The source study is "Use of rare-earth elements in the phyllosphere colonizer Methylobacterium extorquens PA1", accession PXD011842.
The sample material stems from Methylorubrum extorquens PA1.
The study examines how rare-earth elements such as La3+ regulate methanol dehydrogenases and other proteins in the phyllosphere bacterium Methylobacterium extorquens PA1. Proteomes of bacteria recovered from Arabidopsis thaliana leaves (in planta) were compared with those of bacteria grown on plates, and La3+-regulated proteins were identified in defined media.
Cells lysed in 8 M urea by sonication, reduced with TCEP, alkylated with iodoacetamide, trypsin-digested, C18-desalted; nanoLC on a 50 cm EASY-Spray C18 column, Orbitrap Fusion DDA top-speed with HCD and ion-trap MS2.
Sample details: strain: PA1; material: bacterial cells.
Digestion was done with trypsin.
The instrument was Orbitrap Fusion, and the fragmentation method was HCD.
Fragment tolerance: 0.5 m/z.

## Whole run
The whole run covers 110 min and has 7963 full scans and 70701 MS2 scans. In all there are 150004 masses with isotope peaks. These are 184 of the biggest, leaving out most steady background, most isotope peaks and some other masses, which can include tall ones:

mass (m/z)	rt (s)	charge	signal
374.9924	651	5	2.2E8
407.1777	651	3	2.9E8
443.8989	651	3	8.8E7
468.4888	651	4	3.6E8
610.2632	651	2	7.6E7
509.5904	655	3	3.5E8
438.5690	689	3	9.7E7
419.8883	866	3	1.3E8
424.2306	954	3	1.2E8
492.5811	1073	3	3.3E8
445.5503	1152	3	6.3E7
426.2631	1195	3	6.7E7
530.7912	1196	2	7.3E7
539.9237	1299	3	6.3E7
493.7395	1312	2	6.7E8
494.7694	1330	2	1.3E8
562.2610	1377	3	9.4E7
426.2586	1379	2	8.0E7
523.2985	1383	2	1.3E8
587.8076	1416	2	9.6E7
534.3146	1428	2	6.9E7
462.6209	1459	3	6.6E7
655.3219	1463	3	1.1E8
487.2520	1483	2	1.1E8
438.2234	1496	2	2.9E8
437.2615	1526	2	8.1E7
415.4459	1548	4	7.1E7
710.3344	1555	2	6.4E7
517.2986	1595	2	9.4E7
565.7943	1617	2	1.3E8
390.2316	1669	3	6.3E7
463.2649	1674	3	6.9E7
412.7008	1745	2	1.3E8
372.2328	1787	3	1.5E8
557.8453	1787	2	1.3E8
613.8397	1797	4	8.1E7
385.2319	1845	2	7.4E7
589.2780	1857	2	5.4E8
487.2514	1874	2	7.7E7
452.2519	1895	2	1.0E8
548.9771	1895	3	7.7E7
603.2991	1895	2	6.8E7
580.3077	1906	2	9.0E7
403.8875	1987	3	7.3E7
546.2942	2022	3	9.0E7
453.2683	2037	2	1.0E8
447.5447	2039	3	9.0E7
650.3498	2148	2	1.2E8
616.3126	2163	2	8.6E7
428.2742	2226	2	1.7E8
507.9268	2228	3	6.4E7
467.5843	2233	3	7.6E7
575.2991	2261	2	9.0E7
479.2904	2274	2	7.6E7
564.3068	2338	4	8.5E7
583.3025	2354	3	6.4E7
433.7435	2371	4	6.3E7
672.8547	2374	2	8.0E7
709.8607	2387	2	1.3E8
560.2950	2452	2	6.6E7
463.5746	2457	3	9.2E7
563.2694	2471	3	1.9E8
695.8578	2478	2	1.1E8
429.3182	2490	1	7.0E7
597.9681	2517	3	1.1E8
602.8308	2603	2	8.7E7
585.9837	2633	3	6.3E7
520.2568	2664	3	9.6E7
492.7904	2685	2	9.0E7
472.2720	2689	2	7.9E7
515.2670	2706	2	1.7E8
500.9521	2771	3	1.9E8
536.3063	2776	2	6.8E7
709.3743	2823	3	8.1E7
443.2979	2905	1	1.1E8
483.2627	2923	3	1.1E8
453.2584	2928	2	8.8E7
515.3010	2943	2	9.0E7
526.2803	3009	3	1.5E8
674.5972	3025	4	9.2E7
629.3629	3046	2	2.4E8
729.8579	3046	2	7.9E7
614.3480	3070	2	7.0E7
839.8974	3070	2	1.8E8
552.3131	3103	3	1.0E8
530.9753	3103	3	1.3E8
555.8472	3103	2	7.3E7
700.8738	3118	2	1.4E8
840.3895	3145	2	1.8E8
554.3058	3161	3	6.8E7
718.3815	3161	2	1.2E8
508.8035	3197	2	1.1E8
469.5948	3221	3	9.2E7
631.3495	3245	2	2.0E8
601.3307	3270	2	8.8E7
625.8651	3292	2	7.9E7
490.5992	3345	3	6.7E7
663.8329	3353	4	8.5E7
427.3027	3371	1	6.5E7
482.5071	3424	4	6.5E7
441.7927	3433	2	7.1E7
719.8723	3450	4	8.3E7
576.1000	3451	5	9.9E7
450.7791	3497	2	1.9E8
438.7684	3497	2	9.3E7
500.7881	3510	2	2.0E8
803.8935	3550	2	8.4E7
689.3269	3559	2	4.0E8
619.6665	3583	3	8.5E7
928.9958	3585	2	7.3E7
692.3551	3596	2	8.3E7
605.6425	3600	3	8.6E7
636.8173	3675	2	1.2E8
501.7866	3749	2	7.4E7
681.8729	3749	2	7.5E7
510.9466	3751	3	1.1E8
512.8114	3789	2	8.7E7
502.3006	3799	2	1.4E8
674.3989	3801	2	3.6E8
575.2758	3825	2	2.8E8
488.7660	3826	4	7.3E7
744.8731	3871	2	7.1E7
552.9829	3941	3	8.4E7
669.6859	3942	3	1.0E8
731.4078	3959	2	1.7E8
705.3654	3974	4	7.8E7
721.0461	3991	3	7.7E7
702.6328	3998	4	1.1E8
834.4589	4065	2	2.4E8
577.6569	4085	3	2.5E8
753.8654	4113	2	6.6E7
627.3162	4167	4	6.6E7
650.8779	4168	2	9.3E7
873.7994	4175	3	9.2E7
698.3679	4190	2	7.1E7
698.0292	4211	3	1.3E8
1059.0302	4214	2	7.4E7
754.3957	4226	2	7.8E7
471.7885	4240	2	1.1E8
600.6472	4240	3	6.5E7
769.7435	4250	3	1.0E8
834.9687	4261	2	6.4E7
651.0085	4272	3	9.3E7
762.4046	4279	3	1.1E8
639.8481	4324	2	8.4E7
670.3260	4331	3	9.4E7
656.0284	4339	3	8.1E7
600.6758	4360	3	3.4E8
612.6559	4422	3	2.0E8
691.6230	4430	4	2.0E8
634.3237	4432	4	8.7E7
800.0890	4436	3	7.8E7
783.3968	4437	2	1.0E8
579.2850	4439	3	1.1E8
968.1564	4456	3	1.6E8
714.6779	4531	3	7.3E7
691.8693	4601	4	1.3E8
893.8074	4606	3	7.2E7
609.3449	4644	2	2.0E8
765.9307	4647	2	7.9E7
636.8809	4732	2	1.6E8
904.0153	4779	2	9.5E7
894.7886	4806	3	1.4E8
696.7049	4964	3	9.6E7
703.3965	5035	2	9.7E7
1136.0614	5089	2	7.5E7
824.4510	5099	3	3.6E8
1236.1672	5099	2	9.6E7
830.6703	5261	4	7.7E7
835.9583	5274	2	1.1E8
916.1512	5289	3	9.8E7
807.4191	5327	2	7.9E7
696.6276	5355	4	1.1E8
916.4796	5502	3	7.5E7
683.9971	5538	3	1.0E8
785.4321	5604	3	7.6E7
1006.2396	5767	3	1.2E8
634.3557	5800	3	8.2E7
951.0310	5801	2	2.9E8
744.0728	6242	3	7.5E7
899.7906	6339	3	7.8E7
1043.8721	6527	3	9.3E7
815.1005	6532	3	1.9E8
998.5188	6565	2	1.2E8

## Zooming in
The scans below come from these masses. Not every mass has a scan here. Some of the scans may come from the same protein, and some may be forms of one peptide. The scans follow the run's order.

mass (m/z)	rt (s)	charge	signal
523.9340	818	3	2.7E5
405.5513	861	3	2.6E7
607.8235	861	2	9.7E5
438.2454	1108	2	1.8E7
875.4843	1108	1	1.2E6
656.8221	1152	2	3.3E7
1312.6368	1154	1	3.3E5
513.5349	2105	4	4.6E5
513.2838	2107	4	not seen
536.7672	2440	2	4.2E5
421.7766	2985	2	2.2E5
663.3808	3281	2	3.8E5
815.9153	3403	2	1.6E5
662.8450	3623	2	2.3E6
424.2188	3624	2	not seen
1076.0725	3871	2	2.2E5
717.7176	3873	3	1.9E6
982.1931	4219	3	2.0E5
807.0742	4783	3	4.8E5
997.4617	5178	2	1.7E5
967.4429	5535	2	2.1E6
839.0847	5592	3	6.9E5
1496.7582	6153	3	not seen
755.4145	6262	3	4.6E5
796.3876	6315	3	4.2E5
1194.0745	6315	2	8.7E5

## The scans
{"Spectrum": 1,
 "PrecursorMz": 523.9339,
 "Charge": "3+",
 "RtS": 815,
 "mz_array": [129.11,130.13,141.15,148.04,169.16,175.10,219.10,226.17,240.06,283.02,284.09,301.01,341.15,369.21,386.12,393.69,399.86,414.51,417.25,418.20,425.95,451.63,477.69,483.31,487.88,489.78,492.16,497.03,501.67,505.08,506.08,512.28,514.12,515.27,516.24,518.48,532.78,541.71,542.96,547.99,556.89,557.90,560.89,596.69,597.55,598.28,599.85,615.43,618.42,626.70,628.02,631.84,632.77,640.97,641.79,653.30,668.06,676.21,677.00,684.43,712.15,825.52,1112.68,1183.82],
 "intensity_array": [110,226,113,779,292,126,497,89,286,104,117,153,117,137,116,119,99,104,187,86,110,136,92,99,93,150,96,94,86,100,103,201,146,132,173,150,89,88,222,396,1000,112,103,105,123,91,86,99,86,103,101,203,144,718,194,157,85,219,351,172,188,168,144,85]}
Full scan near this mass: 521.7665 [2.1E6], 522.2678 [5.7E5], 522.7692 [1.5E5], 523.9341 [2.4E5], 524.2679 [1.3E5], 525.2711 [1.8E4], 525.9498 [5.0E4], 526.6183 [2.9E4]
Peptide: TRKAEPAAESAPAAAE
Chance of being right: 0.98
Protein: Large ribosomal subunit protein bL21 (rplU, A9VYM8, Methylorubrum extorquens)
Assignments: 556.89 [b11²⁺], 148.04 [y1], 640.97 [b13²⁺], 219.10 [y2], 547.99 [b11-H2O²⁺], 712.15 [b15²⁺], 825.52 [b8], 1112.68 [b11], 386.12 [b3], 477.69 [b9²⁺], 598.28 [y7-H2O]

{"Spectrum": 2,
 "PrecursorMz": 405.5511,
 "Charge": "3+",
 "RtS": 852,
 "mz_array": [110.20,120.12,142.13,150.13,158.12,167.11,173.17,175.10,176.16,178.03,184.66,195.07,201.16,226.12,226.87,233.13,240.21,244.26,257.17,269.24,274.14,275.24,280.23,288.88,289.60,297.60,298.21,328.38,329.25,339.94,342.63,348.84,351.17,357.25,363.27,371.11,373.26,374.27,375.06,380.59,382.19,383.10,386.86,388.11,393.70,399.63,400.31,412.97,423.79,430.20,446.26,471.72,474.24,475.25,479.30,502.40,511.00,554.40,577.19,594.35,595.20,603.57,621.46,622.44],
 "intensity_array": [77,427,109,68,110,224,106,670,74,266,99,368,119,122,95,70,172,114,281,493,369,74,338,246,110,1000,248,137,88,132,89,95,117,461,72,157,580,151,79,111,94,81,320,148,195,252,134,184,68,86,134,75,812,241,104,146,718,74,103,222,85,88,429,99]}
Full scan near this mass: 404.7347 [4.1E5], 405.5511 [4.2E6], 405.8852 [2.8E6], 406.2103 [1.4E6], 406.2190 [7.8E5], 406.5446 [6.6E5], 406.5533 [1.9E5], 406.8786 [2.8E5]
Peptide: GHRQDFTVVR
Chance of being right: 0.99
Protein: Large ribosomal subunit protein bL21 (rplU, A9VYM8, Methylorubrum extorquens)
Assignments: 297.60 [b5²⁺], 474.24 [y4], 511.00 [y8²⁺], 175.10 [y1], 373.26 [y3], 621.46 [y5], 120.12 [immonium F], 274.14 [y2], 195.07 [b2], 386.86 [y9³⁺], 257.17 [y2-NH3], 475.25 [y4 13C], 167.11 [a2], 594.35 [b5], 240.21 [b4²⁺], 371.11 [b6²⁺], 374.27 [y3 13C], 351.17 [b3], 479.30 [b4], 622.44 [y5 13C], 595.20 [b5 13C], 110.20 [immonium H], 471.72 [b8²⁺], 423.79 [y7-H2O²⁺]

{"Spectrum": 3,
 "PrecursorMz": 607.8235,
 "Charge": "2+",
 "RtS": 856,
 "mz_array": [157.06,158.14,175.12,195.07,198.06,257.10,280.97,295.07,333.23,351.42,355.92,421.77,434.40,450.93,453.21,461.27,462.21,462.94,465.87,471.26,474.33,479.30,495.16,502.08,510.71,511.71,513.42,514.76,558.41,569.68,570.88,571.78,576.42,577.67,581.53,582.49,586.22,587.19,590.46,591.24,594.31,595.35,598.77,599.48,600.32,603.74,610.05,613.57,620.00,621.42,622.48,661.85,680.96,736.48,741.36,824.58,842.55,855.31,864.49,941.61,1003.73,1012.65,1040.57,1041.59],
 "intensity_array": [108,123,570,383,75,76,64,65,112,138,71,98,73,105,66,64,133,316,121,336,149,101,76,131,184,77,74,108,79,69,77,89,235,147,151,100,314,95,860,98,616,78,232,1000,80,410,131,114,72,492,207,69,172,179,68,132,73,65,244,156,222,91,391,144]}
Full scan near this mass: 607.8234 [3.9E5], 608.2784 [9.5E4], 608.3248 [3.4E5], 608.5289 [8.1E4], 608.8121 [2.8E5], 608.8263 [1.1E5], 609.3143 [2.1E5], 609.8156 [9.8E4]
The same neutral mass as scan 2, at another charge and at about the same time. Recurring here: scan 2's b2, b4, b5, b8²⁺, y1, y4 and y5.
Peptide: GHRQDFTVVR
Chance of being right: 0.99
Protein: Large ribosomal subunit protein bL21 (rplU, A9VYM8, Methylorubrum extorquens)
Assignments: 594.31 [b5], 175.12 [y1], 621.42 [y5], 1040.57 [b9], 195.07 [b2], 471.26 [b8²⁺], 864.49 [y7], 598.77 [prec-H2O²⁺], 622.48 [y5 13C], 736.48 [y6], 941.61 [b8], 474.33 [y4], 1041.59 [b9 13C], 462.21 [b4-NH3], 158.14 [y1-NH3], 333.23 [b3-H2O], 157.06 [y1-H2O], 479.30 [b4], 421.77 [b7²⁺], 595.35 [b5 13C], 257.10 [y2-NH3], 842.55 [b7], 741.36 [b6], 461.27 [b4-H2O]

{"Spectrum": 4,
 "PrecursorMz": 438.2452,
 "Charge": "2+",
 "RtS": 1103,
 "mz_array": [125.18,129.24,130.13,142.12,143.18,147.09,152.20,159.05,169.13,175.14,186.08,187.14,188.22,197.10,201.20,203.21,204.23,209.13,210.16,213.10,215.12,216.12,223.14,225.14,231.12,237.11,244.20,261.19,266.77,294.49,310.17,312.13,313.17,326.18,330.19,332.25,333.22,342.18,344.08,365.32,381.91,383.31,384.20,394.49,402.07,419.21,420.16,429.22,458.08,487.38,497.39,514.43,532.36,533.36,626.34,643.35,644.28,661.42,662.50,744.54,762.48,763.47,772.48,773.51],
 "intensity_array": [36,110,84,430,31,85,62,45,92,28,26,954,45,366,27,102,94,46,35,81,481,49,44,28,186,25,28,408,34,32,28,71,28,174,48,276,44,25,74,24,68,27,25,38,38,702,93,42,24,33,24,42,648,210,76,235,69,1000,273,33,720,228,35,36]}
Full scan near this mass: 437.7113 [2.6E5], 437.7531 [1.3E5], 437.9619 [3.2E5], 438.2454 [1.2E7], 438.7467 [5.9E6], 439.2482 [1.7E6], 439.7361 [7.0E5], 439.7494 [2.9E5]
Peptide: ITEISAGGK
Chance of being right: 0.99
Protein: Large ribosomal subunit protein bL21 (rplU, A9VYM8, Methylorubrum extorquens)
Assignments: 661.42 [y7], 187.14 [a2], 762.48 [y8], 419.21 [y5], 532.36 [y6], 215.12 [b2], 261.19 [y3], 197.10 [b2-H2O], 332.25 [y4], 662.50 [y7 13C], 643.35 [y7-H2O], 763.47 [y8 13C], 533.36 [y6 13C], 326.18 [b3-H2O], 129.24 [y1-H2O], 204.23 [y2], 420.16 [y5 13C], 147.09 [y1], 514.43 [y6-H2O], 244.20 [y3-NH3]

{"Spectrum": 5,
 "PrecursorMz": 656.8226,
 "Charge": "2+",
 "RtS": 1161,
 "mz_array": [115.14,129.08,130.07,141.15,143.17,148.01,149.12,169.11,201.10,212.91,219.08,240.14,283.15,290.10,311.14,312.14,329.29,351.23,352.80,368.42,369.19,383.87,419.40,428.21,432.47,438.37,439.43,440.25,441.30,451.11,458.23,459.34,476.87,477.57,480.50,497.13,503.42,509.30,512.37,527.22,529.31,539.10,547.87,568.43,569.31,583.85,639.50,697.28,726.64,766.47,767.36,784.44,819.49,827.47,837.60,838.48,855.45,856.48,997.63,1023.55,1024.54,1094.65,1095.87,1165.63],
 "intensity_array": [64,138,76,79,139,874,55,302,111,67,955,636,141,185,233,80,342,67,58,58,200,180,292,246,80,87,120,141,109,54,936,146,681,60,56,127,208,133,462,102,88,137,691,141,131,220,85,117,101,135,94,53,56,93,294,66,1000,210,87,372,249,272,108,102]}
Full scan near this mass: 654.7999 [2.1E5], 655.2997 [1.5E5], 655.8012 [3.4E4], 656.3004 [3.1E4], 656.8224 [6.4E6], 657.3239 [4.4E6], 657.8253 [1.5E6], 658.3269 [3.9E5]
Compared with scan 1, the neutral mass is about 257.15 Da lighter. Shared peaks include that scan's y1 and y2. Shifted by that mass, divided by the ion's charge: that scan's b8 to 568.43 (b6 here), b11 to 855.45 (b9 here), b11²⁺ to 428.21 (b9²⁺ here), b13²⁺ to 512.37 (b11²⁺ here).
Peptide: KAEPAAESAPAAAE
Chance of being right: 0.99
Protein: Large ribosomal subunit protein bL21 (rplU, A9VYM8, Methylorubrum extorquens)
Assignments: 855.45 [b9], 219.08 [y2], 458.23 [y5], 148.01 [y1], 547.87 [b12²⁺], 476.87 [b10²⁺], 512.37 [b11²⁺], 1023.55 [b11], 329.29 [b3], 1094.65 [b12], 1024.54 [b11 13C], 428.21 [b9²⁺], 311.14 [b3-H2O], 856.48 [b9 13C], 290.10 [y3], 459.34 [y5 13C], 440.25 [y5-H2O], 568.43 [b6], 766.47 [b8-H2O], 697.28 [b7], 201.10 [y2-H2O], 1165.63 [b13], 827.47 [a9], 529.31 [y6], 784.44 [b8]

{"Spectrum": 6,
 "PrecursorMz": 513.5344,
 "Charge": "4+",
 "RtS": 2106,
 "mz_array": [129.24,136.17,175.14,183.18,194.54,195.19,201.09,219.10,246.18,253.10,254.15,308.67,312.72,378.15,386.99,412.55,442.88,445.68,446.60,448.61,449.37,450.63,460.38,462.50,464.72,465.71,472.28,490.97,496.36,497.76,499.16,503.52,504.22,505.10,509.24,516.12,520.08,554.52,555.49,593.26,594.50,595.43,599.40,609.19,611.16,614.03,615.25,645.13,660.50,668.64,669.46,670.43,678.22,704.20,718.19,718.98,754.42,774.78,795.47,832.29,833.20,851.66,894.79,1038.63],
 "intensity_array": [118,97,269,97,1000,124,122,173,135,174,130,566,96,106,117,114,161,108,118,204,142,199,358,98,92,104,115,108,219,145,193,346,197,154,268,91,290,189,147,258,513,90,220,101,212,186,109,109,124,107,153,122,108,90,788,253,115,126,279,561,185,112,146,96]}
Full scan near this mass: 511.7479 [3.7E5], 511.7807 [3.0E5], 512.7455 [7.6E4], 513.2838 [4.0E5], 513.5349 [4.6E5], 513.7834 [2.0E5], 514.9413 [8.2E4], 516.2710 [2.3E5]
Peptide: LRPEATRPGEIVDLDGRR at M+1
Chance of being right: 0.99
Protein: tRNA-specific 2-thiouridylase MnmA (mnmA, A9W8W7, Methylorubrum extorquens)
Assignments: 194.54 [y3²⁺], 718.19 [b13²⁺], 308.67 [y5²⁺], 832.29 [b15²⁺], 594.50 [y16³⁺], 503.52 [y4], 175.14 [y1], 599.40 [y5-NH3], 496.36 [b4], 611.16 [b11²⁺], 554.52 [b10²⁺], 614.03 [y11²⁺], 774.78 [b14²⁺], 660.50 [b12²⁺], 851.66 [b16-H2O²⁺]

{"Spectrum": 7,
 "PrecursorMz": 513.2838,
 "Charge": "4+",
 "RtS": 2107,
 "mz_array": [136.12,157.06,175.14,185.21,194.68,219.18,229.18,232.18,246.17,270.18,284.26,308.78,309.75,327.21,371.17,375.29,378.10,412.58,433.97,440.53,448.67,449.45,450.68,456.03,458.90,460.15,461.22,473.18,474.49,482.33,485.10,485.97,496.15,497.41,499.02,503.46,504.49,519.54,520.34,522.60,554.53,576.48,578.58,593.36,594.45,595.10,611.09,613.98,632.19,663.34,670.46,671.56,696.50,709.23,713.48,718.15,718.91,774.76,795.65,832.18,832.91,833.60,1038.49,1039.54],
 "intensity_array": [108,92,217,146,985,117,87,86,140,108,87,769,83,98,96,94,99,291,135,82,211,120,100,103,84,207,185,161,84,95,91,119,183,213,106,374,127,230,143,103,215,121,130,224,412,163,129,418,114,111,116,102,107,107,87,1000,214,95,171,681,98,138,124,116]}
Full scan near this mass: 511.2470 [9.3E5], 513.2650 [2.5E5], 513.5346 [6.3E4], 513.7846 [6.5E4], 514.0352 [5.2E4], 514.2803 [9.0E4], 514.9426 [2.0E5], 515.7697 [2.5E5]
Peptide: LRPEATRPGEIVDLDGRR
Chance of being right: 0.99
Protein: tRNA-specific 2-thiouridylase MnmA (mnmA, A9W8W7, Methylorubrum extorquens)
Assignments: 718.15 [b13²⁺], 194.68 [y3²⁺], 308.78 [y5²⁺], 832.18 [b15²⁺], 613.98 [y11²⁺], 594.45 [y16³⁺], 503.46 [y4], 175.14 [y1], 554.53 [b10²⁺], 496.15 [b4], 611.09 [b11²⁺], 504.49 [y4 13C], 270.18 [b2], 774.76 [b14²⁺], 284.26 [b5²⁺]

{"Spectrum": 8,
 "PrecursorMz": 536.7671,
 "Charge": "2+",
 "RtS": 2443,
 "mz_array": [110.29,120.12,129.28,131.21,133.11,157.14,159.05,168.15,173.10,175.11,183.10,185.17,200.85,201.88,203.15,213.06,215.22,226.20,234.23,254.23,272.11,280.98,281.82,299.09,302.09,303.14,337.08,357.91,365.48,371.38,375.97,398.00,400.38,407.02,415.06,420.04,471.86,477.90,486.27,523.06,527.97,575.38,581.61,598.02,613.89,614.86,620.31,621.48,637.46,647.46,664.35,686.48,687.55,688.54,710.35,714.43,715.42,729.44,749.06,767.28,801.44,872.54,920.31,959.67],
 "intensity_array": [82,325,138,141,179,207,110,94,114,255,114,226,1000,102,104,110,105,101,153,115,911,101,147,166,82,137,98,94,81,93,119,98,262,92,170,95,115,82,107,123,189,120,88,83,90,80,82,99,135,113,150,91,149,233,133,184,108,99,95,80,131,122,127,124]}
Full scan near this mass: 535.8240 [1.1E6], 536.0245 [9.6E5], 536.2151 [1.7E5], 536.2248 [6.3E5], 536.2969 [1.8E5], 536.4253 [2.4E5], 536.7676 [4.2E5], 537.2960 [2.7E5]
Peptide: ISADDALDPR
Chance of being right: 0.99
Protein: Aromatic ring-hydroxylating dioxygenase subunit alpha (KEC54_03555, A0AAX3WKZ4, Methylorubrum extorquens)
Assignments: 200.85 [b2], 272.11 [y2 or b3], 175.11 [y1], 157.14 [y1-H2O], 527.97 [prec-H2O²⁺], 801.44 [y7 or b8], 872.54 [y8], 254.23 [b3-H2O or y2-H2O], 173.10 [a2], 183.10 [b2-H2O], 686.48 [y6 or b7]

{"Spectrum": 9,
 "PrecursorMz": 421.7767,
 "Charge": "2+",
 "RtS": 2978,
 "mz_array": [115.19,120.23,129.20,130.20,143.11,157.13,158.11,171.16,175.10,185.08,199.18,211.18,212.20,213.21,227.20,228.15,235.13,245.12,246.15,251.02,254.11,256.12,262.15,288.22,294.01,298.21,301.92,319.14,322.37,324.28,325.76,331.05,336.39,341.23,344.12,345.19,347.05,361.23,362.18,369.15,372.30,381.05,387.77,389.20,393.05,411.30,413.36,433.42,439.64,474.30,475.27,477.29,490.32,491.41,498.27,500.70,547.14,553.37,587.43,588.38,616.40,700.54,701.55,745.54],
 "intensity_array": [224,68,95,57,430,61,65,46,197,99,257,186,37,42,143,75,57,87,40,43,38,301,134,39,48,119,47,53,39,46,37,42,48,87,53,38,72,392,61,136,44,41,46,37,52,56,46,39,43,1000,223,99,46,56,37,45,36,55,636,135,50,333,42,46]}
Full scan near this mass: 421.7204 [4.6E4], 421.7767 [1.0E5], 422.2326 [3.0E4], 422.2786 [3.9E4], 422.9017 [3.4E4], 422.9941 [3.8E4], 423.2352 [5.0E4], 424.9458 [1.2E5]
Peptide: AALLLVSR
Chance of being right: 0.99
Protein: Molybdate ABC transporter substrate-binding protein (modA, A0AAX3WEB8, Methylorubrum extorquens)
Assignments: 474.30 [y4], 587.43 [y5], 143.11 [b2], 361.23 [y3], 700.54 [y6], 256.12 [b3], 115.19 [a2], 475.27 [y4 13C], 175.10 [y1], 369.15 [b4], 588.38 [y5 13C], 262.15 [y2], 245.12 [y2-NH3], 341.23 [a4], 158.11 [y1-NH3], 157.13 [y1-H2O], 362.18 [y3 13C], 553.37 [a6], 701.55 [y6 13C]

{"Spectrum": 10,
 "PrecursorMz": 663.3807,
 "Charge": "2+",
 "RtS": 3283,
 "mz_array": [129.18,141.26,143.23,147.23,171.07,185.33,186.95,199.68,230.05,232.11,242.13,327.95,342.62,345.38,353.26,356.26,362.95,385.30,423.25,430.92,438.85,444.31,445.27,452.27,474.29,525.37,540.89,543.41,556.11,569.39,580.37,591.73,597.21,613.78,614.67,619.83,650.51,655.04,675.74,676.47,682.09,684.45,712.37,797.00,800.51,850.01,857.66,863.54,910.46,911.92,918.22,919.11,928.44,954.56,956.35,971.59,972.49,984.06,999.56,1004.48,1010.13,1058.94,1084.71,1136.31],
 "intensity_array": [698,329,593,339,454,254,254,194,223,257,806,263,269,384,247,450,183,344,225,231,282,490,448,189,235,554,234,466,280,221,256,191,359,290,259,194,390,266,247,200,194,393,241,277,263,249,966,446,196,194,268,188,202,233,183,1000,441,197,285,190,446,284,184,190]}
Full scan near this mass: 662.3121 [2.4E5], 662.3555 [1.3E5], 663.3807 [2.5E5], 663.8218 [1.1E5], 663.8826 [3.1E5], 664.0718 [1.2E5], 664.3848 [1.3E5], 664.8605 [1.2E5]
Peptide: AVALNGEQVVLGR
Chance of being right: 0.99
Protein: Aromatic ring-hydroxylating dioxygenase subunit alpha (KEC54_03555, A0AAX3WKZ4, Methylorubrum extorquens)
Assignments: 971.59 [y9], 857.66 [y8], 242.13 [b3], 143.23 [a2], 525.37 [y5-H2O], 444.31 [y4], 543.41 [y5], 171.07 [b2], 972.49 [y9 13C], 345.38 [y3], 800.51 [y7], 232.11 [y2], 954.56 [y9-NH3], 452.27 [b5-NH3], 1084.71 [y10]

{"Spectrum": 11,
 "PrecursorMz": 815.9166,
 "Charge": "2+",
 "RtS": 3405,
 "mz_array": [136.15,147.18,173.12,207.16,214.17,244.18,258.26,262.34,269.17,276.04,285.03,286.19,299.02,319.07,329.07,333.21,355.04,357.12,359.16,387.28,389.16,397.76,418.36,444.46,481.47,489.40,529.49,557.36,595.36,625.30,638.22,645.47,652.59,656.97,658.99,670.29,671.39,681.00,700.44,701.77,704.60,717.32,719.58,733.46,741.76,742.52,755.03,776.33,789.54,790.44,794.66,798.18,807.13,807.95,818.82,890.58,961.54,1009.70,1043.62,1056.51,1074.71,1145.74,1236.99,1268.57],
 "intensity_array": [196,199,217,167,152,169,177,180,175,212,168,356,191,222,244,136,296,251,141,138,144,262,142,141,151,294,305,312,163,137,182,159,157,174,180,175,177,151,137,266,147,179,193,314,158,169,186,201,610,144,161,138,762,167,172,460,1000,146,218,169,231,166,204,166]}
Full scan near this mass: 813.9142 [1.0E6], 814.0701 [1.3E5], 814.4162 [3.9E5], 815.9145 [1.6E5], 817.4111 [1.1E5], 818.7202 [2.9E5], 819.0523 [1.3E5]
Peptide: DLGAEALATGHYVASR
Chance of being right: 0.99
Protein: tRNA-specific 2-thiouridylase MnmA (mnmA, A9W8W7, Methylorubrum extorquens)
Assignments: 961.54 [y9], 807.13 [prec-H2O²⁺], 789.54 [y7], 890.58 [y8], 286.19 [b3], 557.36 [b6], 357.12 [b4], 1074.71 [y10], 136.15 [immonium Y], 262.34 [y2], 258.26 [a3], 670.29 [b7], 1145.74 [y11], 595.36 [y5], 481.47 [y9²⁺], 790.44 [y7 13C], 333.21 [y3]

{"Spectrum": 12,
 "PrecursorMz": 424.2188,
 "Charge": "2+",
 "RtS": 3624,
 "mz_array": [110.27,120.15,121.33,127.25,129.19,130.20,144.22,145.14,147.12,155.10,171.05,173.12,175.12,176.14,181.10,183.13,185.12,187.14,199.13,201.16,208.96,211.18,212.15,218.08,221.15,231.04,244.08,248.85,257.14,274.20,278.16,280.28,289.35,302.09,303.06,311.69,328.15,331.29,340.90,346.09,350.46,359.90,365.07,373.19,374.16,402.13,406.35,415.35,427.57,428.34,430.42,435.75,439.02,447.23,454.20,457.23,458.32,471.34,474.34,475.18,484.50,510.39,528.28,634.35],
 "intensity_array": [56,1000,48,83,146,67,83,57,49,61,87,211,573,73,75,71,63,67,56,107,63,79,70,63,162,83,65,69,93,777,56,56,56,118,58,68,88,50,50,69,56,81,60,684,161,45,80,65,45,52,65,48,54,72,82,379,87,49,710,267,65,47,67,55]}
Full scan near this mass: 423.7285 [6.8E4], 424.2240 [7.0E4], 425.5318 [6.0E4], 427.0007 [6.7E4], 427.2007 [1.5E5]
Relative to scan 2, the neutral mass is about 367.21 Da lighter. Shared peaks include scan 2's y1, y2, y3 and y4.
Peptide: (pyro)-QDFTVVR
Chance of being right: 0.98
Protein: Large ribosomal subunit protein bL21 (rplU, A9VYM8, Methylorubrum extorquens)
Assignments: 120.15 [immonium F], 274.20 [y2], 474.34 [y4], 373.19 [y3], 175.12 [y1], 457.23 [b4-H2O or y4-NH3], 374.16 [b3], 257.14 [y2-NH3], 359.90 [y6-H2O²⁺], 447.23 [a4], 346.09 [a3], 199.13 [a2]

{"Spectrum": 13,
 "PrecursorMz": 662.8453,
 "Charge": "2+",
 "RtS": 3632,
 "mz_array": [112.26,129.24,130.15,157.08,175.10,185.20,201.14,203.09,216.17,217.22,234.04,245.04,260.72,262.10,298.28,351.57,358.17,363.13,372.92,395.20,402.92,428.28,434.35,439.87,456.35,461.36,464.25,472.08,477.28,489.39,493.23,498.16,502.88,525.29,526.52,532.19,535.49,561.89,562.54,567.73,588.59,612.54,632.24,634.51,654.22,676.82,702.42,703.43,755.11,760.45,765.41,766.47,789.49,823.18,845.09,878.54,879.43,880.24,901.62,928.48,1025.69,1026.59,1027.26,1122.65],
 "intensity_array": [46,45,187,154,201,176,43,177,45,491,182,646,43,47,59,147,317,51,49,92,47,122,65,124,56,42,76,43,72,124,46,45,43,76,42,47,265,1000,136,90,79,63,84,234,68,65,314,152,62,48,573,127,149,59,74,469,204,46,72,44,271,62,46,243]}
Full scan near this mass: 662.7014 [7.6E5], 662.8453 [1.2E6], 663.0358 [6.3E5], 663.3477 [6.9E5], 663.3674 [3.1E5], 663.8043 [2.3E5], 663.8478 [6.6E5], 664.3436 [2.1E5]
Peptide: TTPFIMVTAESK
Chance of being right: 0.99
Protein: Response regulator (BK022_06525, A0A1S1P7M1, Methylorubrum extorquens)
Assignments: 561.89 [y10²⁺], 765.41 [y7], 217.22 [y2-NH3], 878.54 [y8], 1025.69 [y9], 535.49 [y5], 1122.65 [y10], 634.51 [y6], 879.43 [y8 13C], 175.10 [a2], 130.15 [y1-NH3], 234.04 [y2], 203.09 [b2], 185.20 [b2-H2O], 766.47 [y7 13C], 439.87 [y8²⁺], 434.35 [y4], 612.54 [y11²⁺], 1026.59 [y9 13C], 363.13 [y3], 216.17 [y2-H2O], 129.24 [y1-H2O]

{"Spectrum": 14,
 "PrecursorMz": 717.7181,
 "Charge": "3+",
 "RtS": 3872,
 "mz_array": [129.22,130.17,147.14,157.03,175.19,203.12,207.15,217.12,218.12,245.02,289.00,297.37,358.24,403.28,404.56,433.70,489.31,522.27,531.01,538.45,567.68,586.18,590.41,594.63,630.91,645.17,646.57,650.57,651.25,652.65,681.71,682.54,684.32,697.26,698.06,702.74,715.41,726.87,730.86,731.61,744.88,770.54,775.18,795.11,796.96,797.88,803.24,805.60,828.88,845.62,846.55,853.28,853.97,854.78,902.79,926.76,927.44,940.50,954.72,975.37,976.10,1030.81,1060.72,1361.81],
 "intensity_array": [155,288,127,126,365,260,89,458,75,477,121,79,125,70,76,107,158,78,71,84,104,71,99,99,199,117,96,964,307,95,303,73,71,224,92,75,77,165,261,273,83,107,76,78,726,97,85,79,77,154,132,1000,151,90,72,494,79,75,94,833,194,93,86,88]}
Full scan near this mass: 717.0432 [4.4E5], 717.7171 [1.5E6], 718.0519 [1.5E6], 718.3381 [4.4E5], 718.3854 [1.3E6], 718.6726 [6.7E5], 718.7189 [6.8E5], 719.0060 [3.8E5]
Compared with scan 13, this peptide measures about 826.46 Da heavier. The peaks in common include scan 13's b2. Shifted by that mass, divided by the ion's charge: scan 13's y2 to 1060.72 (y10 here), y5 to 1361.81 (y13 here), y8²⁺ to 853.28 (y16²⁺ here), y10²⁺ to 975.37 (y18²⁺ here).
Peptide: TTPFIMVTAESKTENVIAAK
Chance of being right: 0.99
Protein: Response regulator (BK022_06525, A0A1S1P7M1, Methylorubrum extorquens)
Assignments: 853.28 [y16²⁺], 650.57 [y18³⁺], 975.37 [y18²⁺], 926.76 [y17²⁺], 175.19 [a2], 681.71 [y13²⁺], 130.17 [y1-NH3], 730.86 [y14²⁺], 203.12 [b2], 630.91 [y12²⁺], 129.22 [y1-H2O], 845.62 [y8], 147.14 [y1], 289.00 [y3], 1361.81 [y13], 1060.72 [y10], 684.32 [y19³⁺], 531.01 [y10²⁺]

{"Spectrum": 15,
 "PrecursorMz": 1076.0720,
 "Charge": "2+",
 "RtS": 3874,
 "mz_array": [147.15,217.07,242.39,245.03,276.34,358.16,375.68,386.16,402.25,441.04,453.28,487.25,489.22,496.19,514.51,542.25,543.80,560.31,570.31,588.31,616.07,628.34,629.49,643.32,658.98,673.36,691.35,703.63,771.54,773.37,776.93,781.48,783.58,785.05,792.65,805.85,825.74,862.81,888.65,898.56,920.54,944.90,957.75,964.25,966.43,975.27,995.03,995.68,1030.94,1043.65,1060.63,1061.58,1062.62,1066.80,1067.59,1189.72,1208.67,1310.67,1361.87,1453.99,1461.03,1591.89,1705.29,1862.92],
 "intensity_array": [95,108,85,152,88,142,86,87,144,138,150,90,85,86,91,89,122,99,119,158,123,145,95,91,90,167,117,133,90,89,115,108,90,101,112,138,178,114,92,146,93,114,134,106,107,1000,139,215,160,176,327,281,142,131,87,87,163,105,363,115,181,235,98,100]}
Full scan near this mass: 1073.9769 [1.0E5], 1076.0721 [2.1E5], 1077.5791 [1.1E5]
Same neutral mass as scan 14, at another charge and at about the same time. The peaks in common include that scan's y1, y10, y13 and y18²⁺.
Peptide: TTPFIMVTAESKTENVIAAK
Chance of being right: 0.99
Protein: Response regulator (BK022_06525, A0A1S1P7M1, Methylorubrum extorquens)
Assignments: 975.27 [y18²⁺], 1361.87 [y13], 1060.63 [y10], 1591.89 [y15], 1461.03 [y14], 1043.65 [y10-NH3], 673.36 [b6-H2O], 402.25 [y4], 691.35 [b6], 1862.92 [b17], 560.31 [b5], 147.15 [y1], 542.25 [b5-H2O], 1189.72 [y11]

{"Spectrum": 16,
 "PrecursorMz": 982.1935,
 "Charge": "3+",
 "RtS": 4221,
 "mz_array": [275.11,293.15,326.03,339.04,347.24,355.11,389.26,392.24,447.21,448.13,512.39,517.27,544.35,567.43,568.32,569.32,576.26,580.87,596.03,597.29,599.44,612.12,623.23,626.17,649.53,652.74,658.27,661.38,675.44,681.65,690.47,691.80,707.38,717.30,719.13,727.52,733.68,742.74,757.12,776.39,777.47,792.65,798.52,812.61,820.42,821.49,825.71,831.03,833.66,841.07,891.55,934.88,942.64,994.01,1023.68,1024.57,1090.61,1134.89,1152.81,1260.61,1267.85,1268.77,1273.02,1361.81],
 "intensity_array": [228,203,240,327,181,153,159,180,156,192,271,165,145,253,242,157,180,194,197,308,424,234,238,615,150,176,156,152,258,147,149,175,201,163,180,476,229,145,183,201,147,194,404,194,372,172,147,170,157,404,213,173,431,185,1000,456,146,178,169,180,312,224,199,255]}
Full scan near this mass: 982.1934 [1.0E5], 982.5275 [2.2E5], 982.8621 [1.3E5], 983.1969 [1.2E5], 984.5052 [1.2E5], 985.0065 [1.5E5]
Peptide: GRPSVAPASAAVEGVYAPLQPGAAGAPVLDR
Chance of being right: 0.90
Protein: Trypsin-like peptidase domain-containing protein (KEC54_08130, A0AAX3WMR2, Methylorubrum extorquens)
Assignments: 1023.68 [y11], 626.17 [b14²⁺], 727.52 [y7], 1024.57 [y11 13C], 599.44 [y5], 798.52 [y8], 841.07 [b18²⁺], 597.29 [b13²⁺], 512.39 [y11²⁺], 675.44 [b15²⁺], 1361.81 [y14], 792.65 [b17²⁺], 757.12 [b16²⁺], 717.30 [y15²⁺], 681.65 [y14²⁺]

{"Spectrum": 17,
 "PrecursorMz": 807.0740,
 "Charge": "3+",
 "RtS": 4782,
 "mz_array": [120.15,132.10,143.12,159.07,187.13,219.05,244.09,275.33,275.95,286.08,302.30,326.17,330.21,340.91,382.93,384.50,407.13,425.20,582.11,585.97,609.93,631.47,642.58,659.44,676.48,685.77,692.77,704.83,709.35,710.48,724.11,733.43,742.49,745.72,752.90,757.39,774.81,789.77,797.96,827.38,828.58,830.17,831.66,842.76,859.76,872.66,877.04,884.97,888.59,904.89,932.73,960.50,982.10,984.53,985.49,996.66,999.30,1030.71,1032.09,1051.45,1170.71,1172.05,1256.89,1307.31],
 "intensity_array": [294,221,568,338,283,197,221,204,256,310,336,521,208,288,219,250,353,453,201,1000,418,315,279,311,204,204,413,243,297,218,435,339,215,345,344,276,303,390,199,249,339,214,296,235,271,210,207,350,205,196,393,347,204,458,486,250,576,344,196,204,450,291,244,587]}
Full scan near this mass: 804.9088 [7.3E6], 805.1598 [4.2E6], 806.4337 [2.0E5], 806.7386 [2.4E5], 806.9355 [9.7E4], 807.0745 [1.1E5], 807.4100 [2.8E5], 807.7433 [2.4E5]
Peptide: NLLKQLGFEDVDDASDGTAALAR
Chance of being right: 0.40
Protein: Response regulator (BK022_06525, A0A1S1P7M1, Methylorubrum extorquens), if the peptide is right
Assignments: 932.73 [y10], 631.47 [y13²⁺], 659.44 [y7], 120.15 [immonium F], 757.39 [y8-NH3], 384.50 [b7²⁺], 330.21 [y7²⁺], 582.11 [y12²⁺]

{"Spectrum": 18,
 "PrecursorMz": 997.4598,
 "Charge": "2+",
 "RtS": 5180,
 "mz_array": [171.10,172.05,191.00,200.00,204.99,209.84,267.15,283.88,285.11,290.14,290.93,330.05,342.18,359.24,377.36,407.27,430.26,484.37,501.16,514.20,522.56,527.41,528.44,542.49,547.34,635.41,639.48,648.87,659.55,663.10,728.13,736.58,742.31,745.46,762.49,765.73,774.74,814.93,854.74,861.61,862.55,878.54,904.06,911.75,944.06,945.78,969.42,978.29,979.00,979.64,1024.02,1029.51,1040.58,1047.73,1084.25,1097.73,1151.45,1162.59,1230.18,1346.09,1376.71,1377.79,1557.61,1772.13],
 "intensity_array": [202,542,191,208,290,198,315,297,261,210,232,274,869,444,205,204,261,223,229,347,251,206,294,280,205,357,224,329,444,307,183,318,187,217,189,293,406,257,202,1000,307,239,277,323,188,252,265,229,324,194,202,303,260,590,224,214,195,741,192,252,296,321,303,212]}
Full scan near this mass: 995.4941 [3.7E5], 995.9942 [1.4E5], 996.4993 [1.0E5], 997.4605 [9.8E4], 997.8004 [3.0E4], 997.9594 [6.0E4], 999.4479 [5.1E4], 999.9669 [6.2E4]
Peptide: (carb)-QLGFEDVDDASDGTAALAR
Chance of being right: 0.90
Protein: Response regulator (BK022_06525, A0A1S1P7M1, Methylorubrum extorquens)
Assignments: 861.61 [y9], 342.18 [b3], 1162.59 [y12], 1047.73 [y11], 172.05 [b1], 359.24 [y3], 659.55 [y7], 774.74 [y8], 1377.79 [y14 13C], 267.15 [b2-H2O], 862.55 [y9 13C], 1376.71 [y14], 430.26 [y4], 501.16 [y5], 484.37 [y5-NH3]

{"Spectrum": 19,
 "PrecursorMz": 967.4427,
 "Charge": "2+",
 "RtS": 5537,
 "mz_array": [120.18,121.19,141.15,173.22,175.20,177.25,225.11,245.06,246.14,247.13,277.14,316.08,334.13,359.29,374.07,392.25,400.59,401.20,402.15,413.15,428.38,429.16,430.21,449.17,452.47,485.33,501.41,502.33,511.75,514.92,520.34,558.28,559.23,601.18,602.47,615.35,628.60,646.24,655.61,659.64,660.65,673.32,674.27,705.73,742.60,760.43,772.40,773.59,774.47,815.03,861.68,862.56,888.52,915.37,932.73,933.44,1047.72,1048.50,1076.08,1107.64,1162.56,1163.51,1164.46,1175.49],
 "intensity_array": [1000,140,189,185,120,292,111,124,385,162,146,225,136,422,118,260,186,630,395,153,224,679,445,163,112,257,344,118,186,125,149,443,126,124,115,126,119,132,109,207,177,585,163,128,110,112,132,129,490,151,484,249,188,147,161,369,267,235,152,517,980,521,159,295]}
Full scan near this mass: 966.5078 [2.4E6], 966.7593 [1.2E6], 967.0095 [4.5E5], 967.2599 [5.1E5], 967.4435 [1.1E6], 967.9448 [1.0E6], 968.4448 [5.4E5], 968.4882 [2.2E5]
Against scan 18, the neutral mass is about 60.03 Da lighter. Recurring here: scan 18's y3, y5, y7, y8, y9, y11 and y12.
Peptide: (pyro)-QLGFEDVDDASDGTAALAR
Chance of being right: 0.99
Protein: Response regulator (BK022_06525, A0A1S1P7M1, Methylorubrum extorquens)
Assignments: 120.18 [immonium F], 1162.56 [y12], 429.16 [b4], 401.20 [a4], 673.32 [b6], 1163.51 [y12 13C], 774.47 [y8], 861.68 [y9], 558.28 [b5], 359.29 [y3], 246.14 [y2], 501.41 [y5], 1047.72 [y11], 862.56 [y9 13C], 659.64 [y7], 674.27 [b6 13C], 932.73 [y10], 772.40 [b7], 559.23 [b5 13C], 175.20 [y1], 502.33 [y5 13C], 602.47 [y6], 225.11 [b2]

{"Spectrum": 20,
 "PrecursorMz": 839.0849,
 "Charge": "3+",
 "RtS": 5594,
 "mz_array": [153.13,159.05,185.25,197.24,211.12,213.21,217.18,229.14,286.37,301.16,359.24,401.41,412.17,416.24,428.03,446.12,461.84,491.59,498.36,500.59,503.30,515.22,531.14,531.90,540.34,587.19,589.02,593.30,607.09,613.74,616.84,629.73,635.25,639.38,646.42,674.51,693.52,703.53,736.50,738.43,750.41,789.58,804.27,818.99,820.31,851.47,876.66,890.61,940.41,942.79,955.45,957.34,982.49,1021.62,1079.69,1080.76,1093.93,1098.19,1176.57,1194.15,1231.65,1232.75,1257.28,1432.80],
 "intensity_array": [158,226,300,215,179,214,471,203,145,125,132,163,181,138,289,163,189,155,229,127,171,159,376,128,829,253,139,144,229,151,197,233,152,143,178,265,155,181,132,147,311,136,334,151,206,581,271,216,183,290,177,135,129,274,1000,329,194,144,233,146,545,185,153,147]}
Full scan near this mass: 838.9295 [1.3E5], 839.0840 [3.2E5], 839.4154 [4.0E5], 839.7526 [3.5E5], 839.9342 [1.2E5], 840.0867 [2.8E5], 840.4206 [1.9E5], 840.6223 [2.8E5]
Peptide: KYGLVISDWNMEPMTGYELLR
Chance of being right: 0.99
Protein: Response regulator (BK022_06525, A0A1S1P7M1, Methylorubrum extorquens)
Assignments: 1079.69 [y9], 540.34 [y9²⁺], 851.47 [y7], 1080.76 [y9 13C], 750.41 [y6], 876.66 [b8], 674.51 [b6], 1176.57 [b10], 159.05 [immonium W], 820.31 [y13²⁺], 401.41 [y3], 693.52 [y5], 1194.15 [y20²⁺], 589.02 [b10²⁺], 982.49 [y8]

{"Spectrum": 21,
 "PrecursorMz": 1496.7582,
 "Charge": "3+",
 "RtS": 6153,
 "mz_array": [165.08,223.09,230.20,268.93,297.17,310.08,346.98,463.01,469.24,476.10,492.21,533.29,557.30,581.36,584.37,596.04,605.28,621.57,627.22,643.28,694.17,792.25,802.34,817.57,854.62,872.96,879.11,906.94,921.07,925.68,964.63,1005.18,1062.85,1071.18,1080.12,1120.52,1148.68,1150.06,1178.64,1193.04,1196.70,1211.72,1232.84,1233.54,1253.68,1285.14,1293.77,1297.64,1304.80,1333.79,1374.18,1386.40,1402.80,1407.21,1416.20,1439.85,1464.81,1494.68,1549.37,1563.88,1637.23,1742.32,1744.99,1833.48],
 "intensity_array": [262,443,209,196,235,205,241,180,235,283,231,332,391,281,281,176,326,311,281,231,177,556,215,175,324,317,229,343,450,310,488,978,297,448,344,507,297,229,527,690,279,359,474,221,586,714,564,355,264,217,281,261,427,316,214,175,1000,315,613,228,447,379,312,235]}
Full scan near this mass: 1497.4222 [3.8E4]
Peptide: unidentified

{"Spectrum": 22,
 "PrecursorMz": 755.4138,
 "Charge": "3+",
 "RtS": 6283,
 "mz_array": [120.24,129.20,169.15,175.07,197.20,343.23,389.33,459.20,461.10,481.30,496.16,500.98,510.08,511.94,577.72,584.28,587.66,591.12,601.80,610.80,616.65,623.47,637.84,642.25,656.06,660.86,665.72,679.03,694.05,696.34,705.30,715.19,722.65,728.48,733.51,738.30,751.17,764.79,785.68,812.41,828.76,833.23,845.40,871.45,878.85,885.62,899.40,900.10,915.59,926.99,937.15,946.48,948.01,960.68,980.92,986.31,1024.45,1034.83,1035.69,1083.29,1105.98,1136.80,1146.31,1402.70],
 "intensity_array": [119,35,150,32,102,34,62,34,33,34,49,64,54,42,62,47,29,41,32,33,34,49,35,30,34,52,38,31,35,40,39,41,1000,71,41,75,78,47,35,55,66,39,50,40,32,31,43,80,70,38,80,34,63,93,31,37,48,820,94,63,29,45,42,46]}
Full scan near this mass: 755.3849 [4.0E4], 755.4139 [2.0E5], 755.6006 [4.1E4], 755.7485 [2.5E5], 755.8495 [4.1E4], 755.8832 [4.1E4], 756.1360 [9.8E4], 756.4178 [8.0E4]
Peptide: VPPGDAAALAEALKDALSLGASAR
Chance of being right: 0.99
Protein: Glycosyltransferase family 4 protein (KEC54_09310, A0AAX3WNB9, Methylorubrum extorquens)
Assignments: 722.65 [y23³⁺], 1034.83 [y22²⁺], 169.15 [a2], 197.20 [b2], 960.68 [y10], 900.10 [y19²⁺], 1083.29 [y23²⁺], 986.31 [y21²⁺], 461.10 [y5], 175.07 [y1]

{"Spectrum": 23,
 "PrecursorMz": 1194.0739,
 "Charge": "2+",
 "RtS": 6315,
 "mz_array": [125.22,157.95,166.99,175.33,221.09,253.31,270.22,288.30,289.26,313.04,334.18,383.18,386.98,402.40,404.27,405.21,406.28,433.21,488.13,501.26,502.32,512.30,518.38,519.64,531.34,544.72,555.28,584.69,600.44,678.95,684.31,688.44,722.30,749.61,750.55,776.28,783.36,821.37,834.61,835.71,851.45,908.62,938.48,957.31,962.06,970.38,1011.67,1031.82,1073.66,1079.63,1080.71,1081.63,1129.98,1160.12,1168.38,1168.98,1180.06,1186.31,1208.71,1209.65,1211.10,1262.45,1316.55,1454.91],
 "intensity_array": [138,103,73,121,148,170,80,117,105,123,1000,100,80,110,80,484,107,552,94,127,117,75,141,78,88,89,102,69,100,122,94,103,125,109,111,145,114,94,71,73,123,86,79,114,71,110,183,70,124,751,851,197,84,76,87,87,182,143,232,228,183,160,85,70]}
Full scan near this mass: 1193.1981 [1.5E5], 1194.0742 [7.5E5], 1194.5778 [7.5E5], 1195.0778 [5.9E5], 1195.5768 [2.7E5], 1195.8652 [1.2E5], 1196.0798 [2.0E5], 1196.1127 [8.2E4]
Against scan 20, this peptide measures about 128.10 Da lighter. Recurring here: scan 20's y6, y7 and y9.
Peptide: YGLVISDWNMEPMTGYELLR
Chance of being right: 0.90
Protein: Response regulator (BK022_06525, A0A1S1P7M1, Methylorubrum extorquens)
Assignments: 334.18 [b3], 1079.63 [y9], 433.21 [b4], 405.21 [a4], 1208.71 [y10], 221.09 [b2], 518.38 [a5], 851.45 [y7], 288.30 [y2], 750.55 [y6], 383.18 [y3-H2O], 270.22 [y2-H2O], 512.30 [y4-H2O], 834.61 [y7-NH3]

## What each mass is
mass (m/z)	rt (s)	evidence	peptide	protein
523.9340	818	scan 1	TRKAEPAAESAPAAAE	rplU
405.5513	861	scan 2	GHRQDFTVVR	rplU
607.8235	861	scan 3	GHRQDFTVVR	rplU
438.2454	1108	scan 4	ITEISAGGK	rplU
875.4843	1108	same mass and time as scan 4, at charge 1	ITEISAGGK	rplU
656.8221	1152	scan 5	KAEPAAESAPAAAE	rplU
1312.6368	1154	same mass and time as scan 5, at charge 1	KAEPAAESAPAAAE	rplU
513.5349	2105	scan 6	LRPEATRPGEIVDLDGRR at M+1	mnmA
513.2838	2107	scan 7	LRPEATRPGEIVDLDGRR	mnmA
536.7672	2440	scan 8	ISADDALDPR	Aromatic ring-hydroxylating dioxygenase subunit alpha (A0AAX3WKZ4)
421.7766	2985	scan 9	AALLLVSR	modA
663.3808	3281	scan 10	AVALNGEQVVLGR	Aromatic ring-hydroxylating dioxygenase subunit alpha (A0AAX3WKZ4)
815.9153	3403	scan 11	DLGAEALATGHYVASR	mnmA
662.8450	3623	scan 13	TTPFIMVTAESK	Response regulator (A0A1S1P7M1)
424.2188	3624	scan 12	(pyro)-QDFTVVR	rplU
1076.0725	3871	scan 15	TTPFIMVTAESKTENVIAAK	Response regulator (A0A1S1P7M1)
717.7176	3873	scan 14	TTPFIMVTAESKTENVIAAK	Response regulator (A0A1S1P7M1)
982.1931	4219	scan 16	GRPSVAPASAAVEGVYAPLQPGAAGAPVLDR	Trypsin-like peptidase domain-containing protein (A0AAX3WMR2)
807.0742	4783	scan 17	NLLKQLGFEDVDDASDGTAALAR (only a guess)	Response regulator (A0A1S1P7M1), if the peptide is right
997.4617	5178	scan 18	(carb)-QLGFEDVDDASDGTAALAR	Response regulator (A0A1S1P7M1)
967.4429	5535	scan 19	(pyro)-QLGFEDVDDASDGTAALAR	Response regulator (A0A1S1P7M1)
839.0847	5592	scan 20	KYGLVISDWNMEPMTGYELLR	Response regulator (A0A1S1P7M1)
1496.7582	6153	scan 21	unassigned	-
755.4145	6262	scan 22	VPPGDAAALAEALKDALSLGASAR	Glycosyltransferase family 4 protein (A0AAX3WNB9)
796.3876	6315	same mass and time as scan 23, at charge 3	YGLVISDWNMEPMTGYELLR	Response regulator (A0A1S1P7M1)
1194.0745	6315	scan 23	YGLVISDWNMEPMTGYELLR	Response regulator (A0A1S1P7M1)

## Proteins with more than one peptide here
- Scans 1, 2, 3, 4, 5 and 12: 5 peptides of Large ribosomal subunit protein bL21 (rplU, A9VYM8, Methylorubrum extorquens). These scans cover residues 88-106 and 115-130 of its 130 residues.
- Scans 6, 7 and 11: 2 peptides of tRNA-specific 2-thiouridylase MnmA (mnmA, A9W8W7, Methylorubrum extorquens). These scans cover residues 127-142 and 223-240 of its 385 residues.
- Scans 8 and 10: 2 peptides of Aromatic ring-hydroxylating dioxygenase subunit alpha (KEC54_03555, A0AAX3WKZ4, Methylorubrum extorquens). These scans cover residues 9-18 and 44-56 of its 361 residues.
- Scans 13, 14, 15, 18, 19, 20 and 23: 5 peptides of Response regulator (BK022_06525, A0A1S1P7M1, Methylorubrum extorquens). These scans cover residues 28-46, 51-71 and 81-100 of its 127 residues. Scan 17 may belong here too.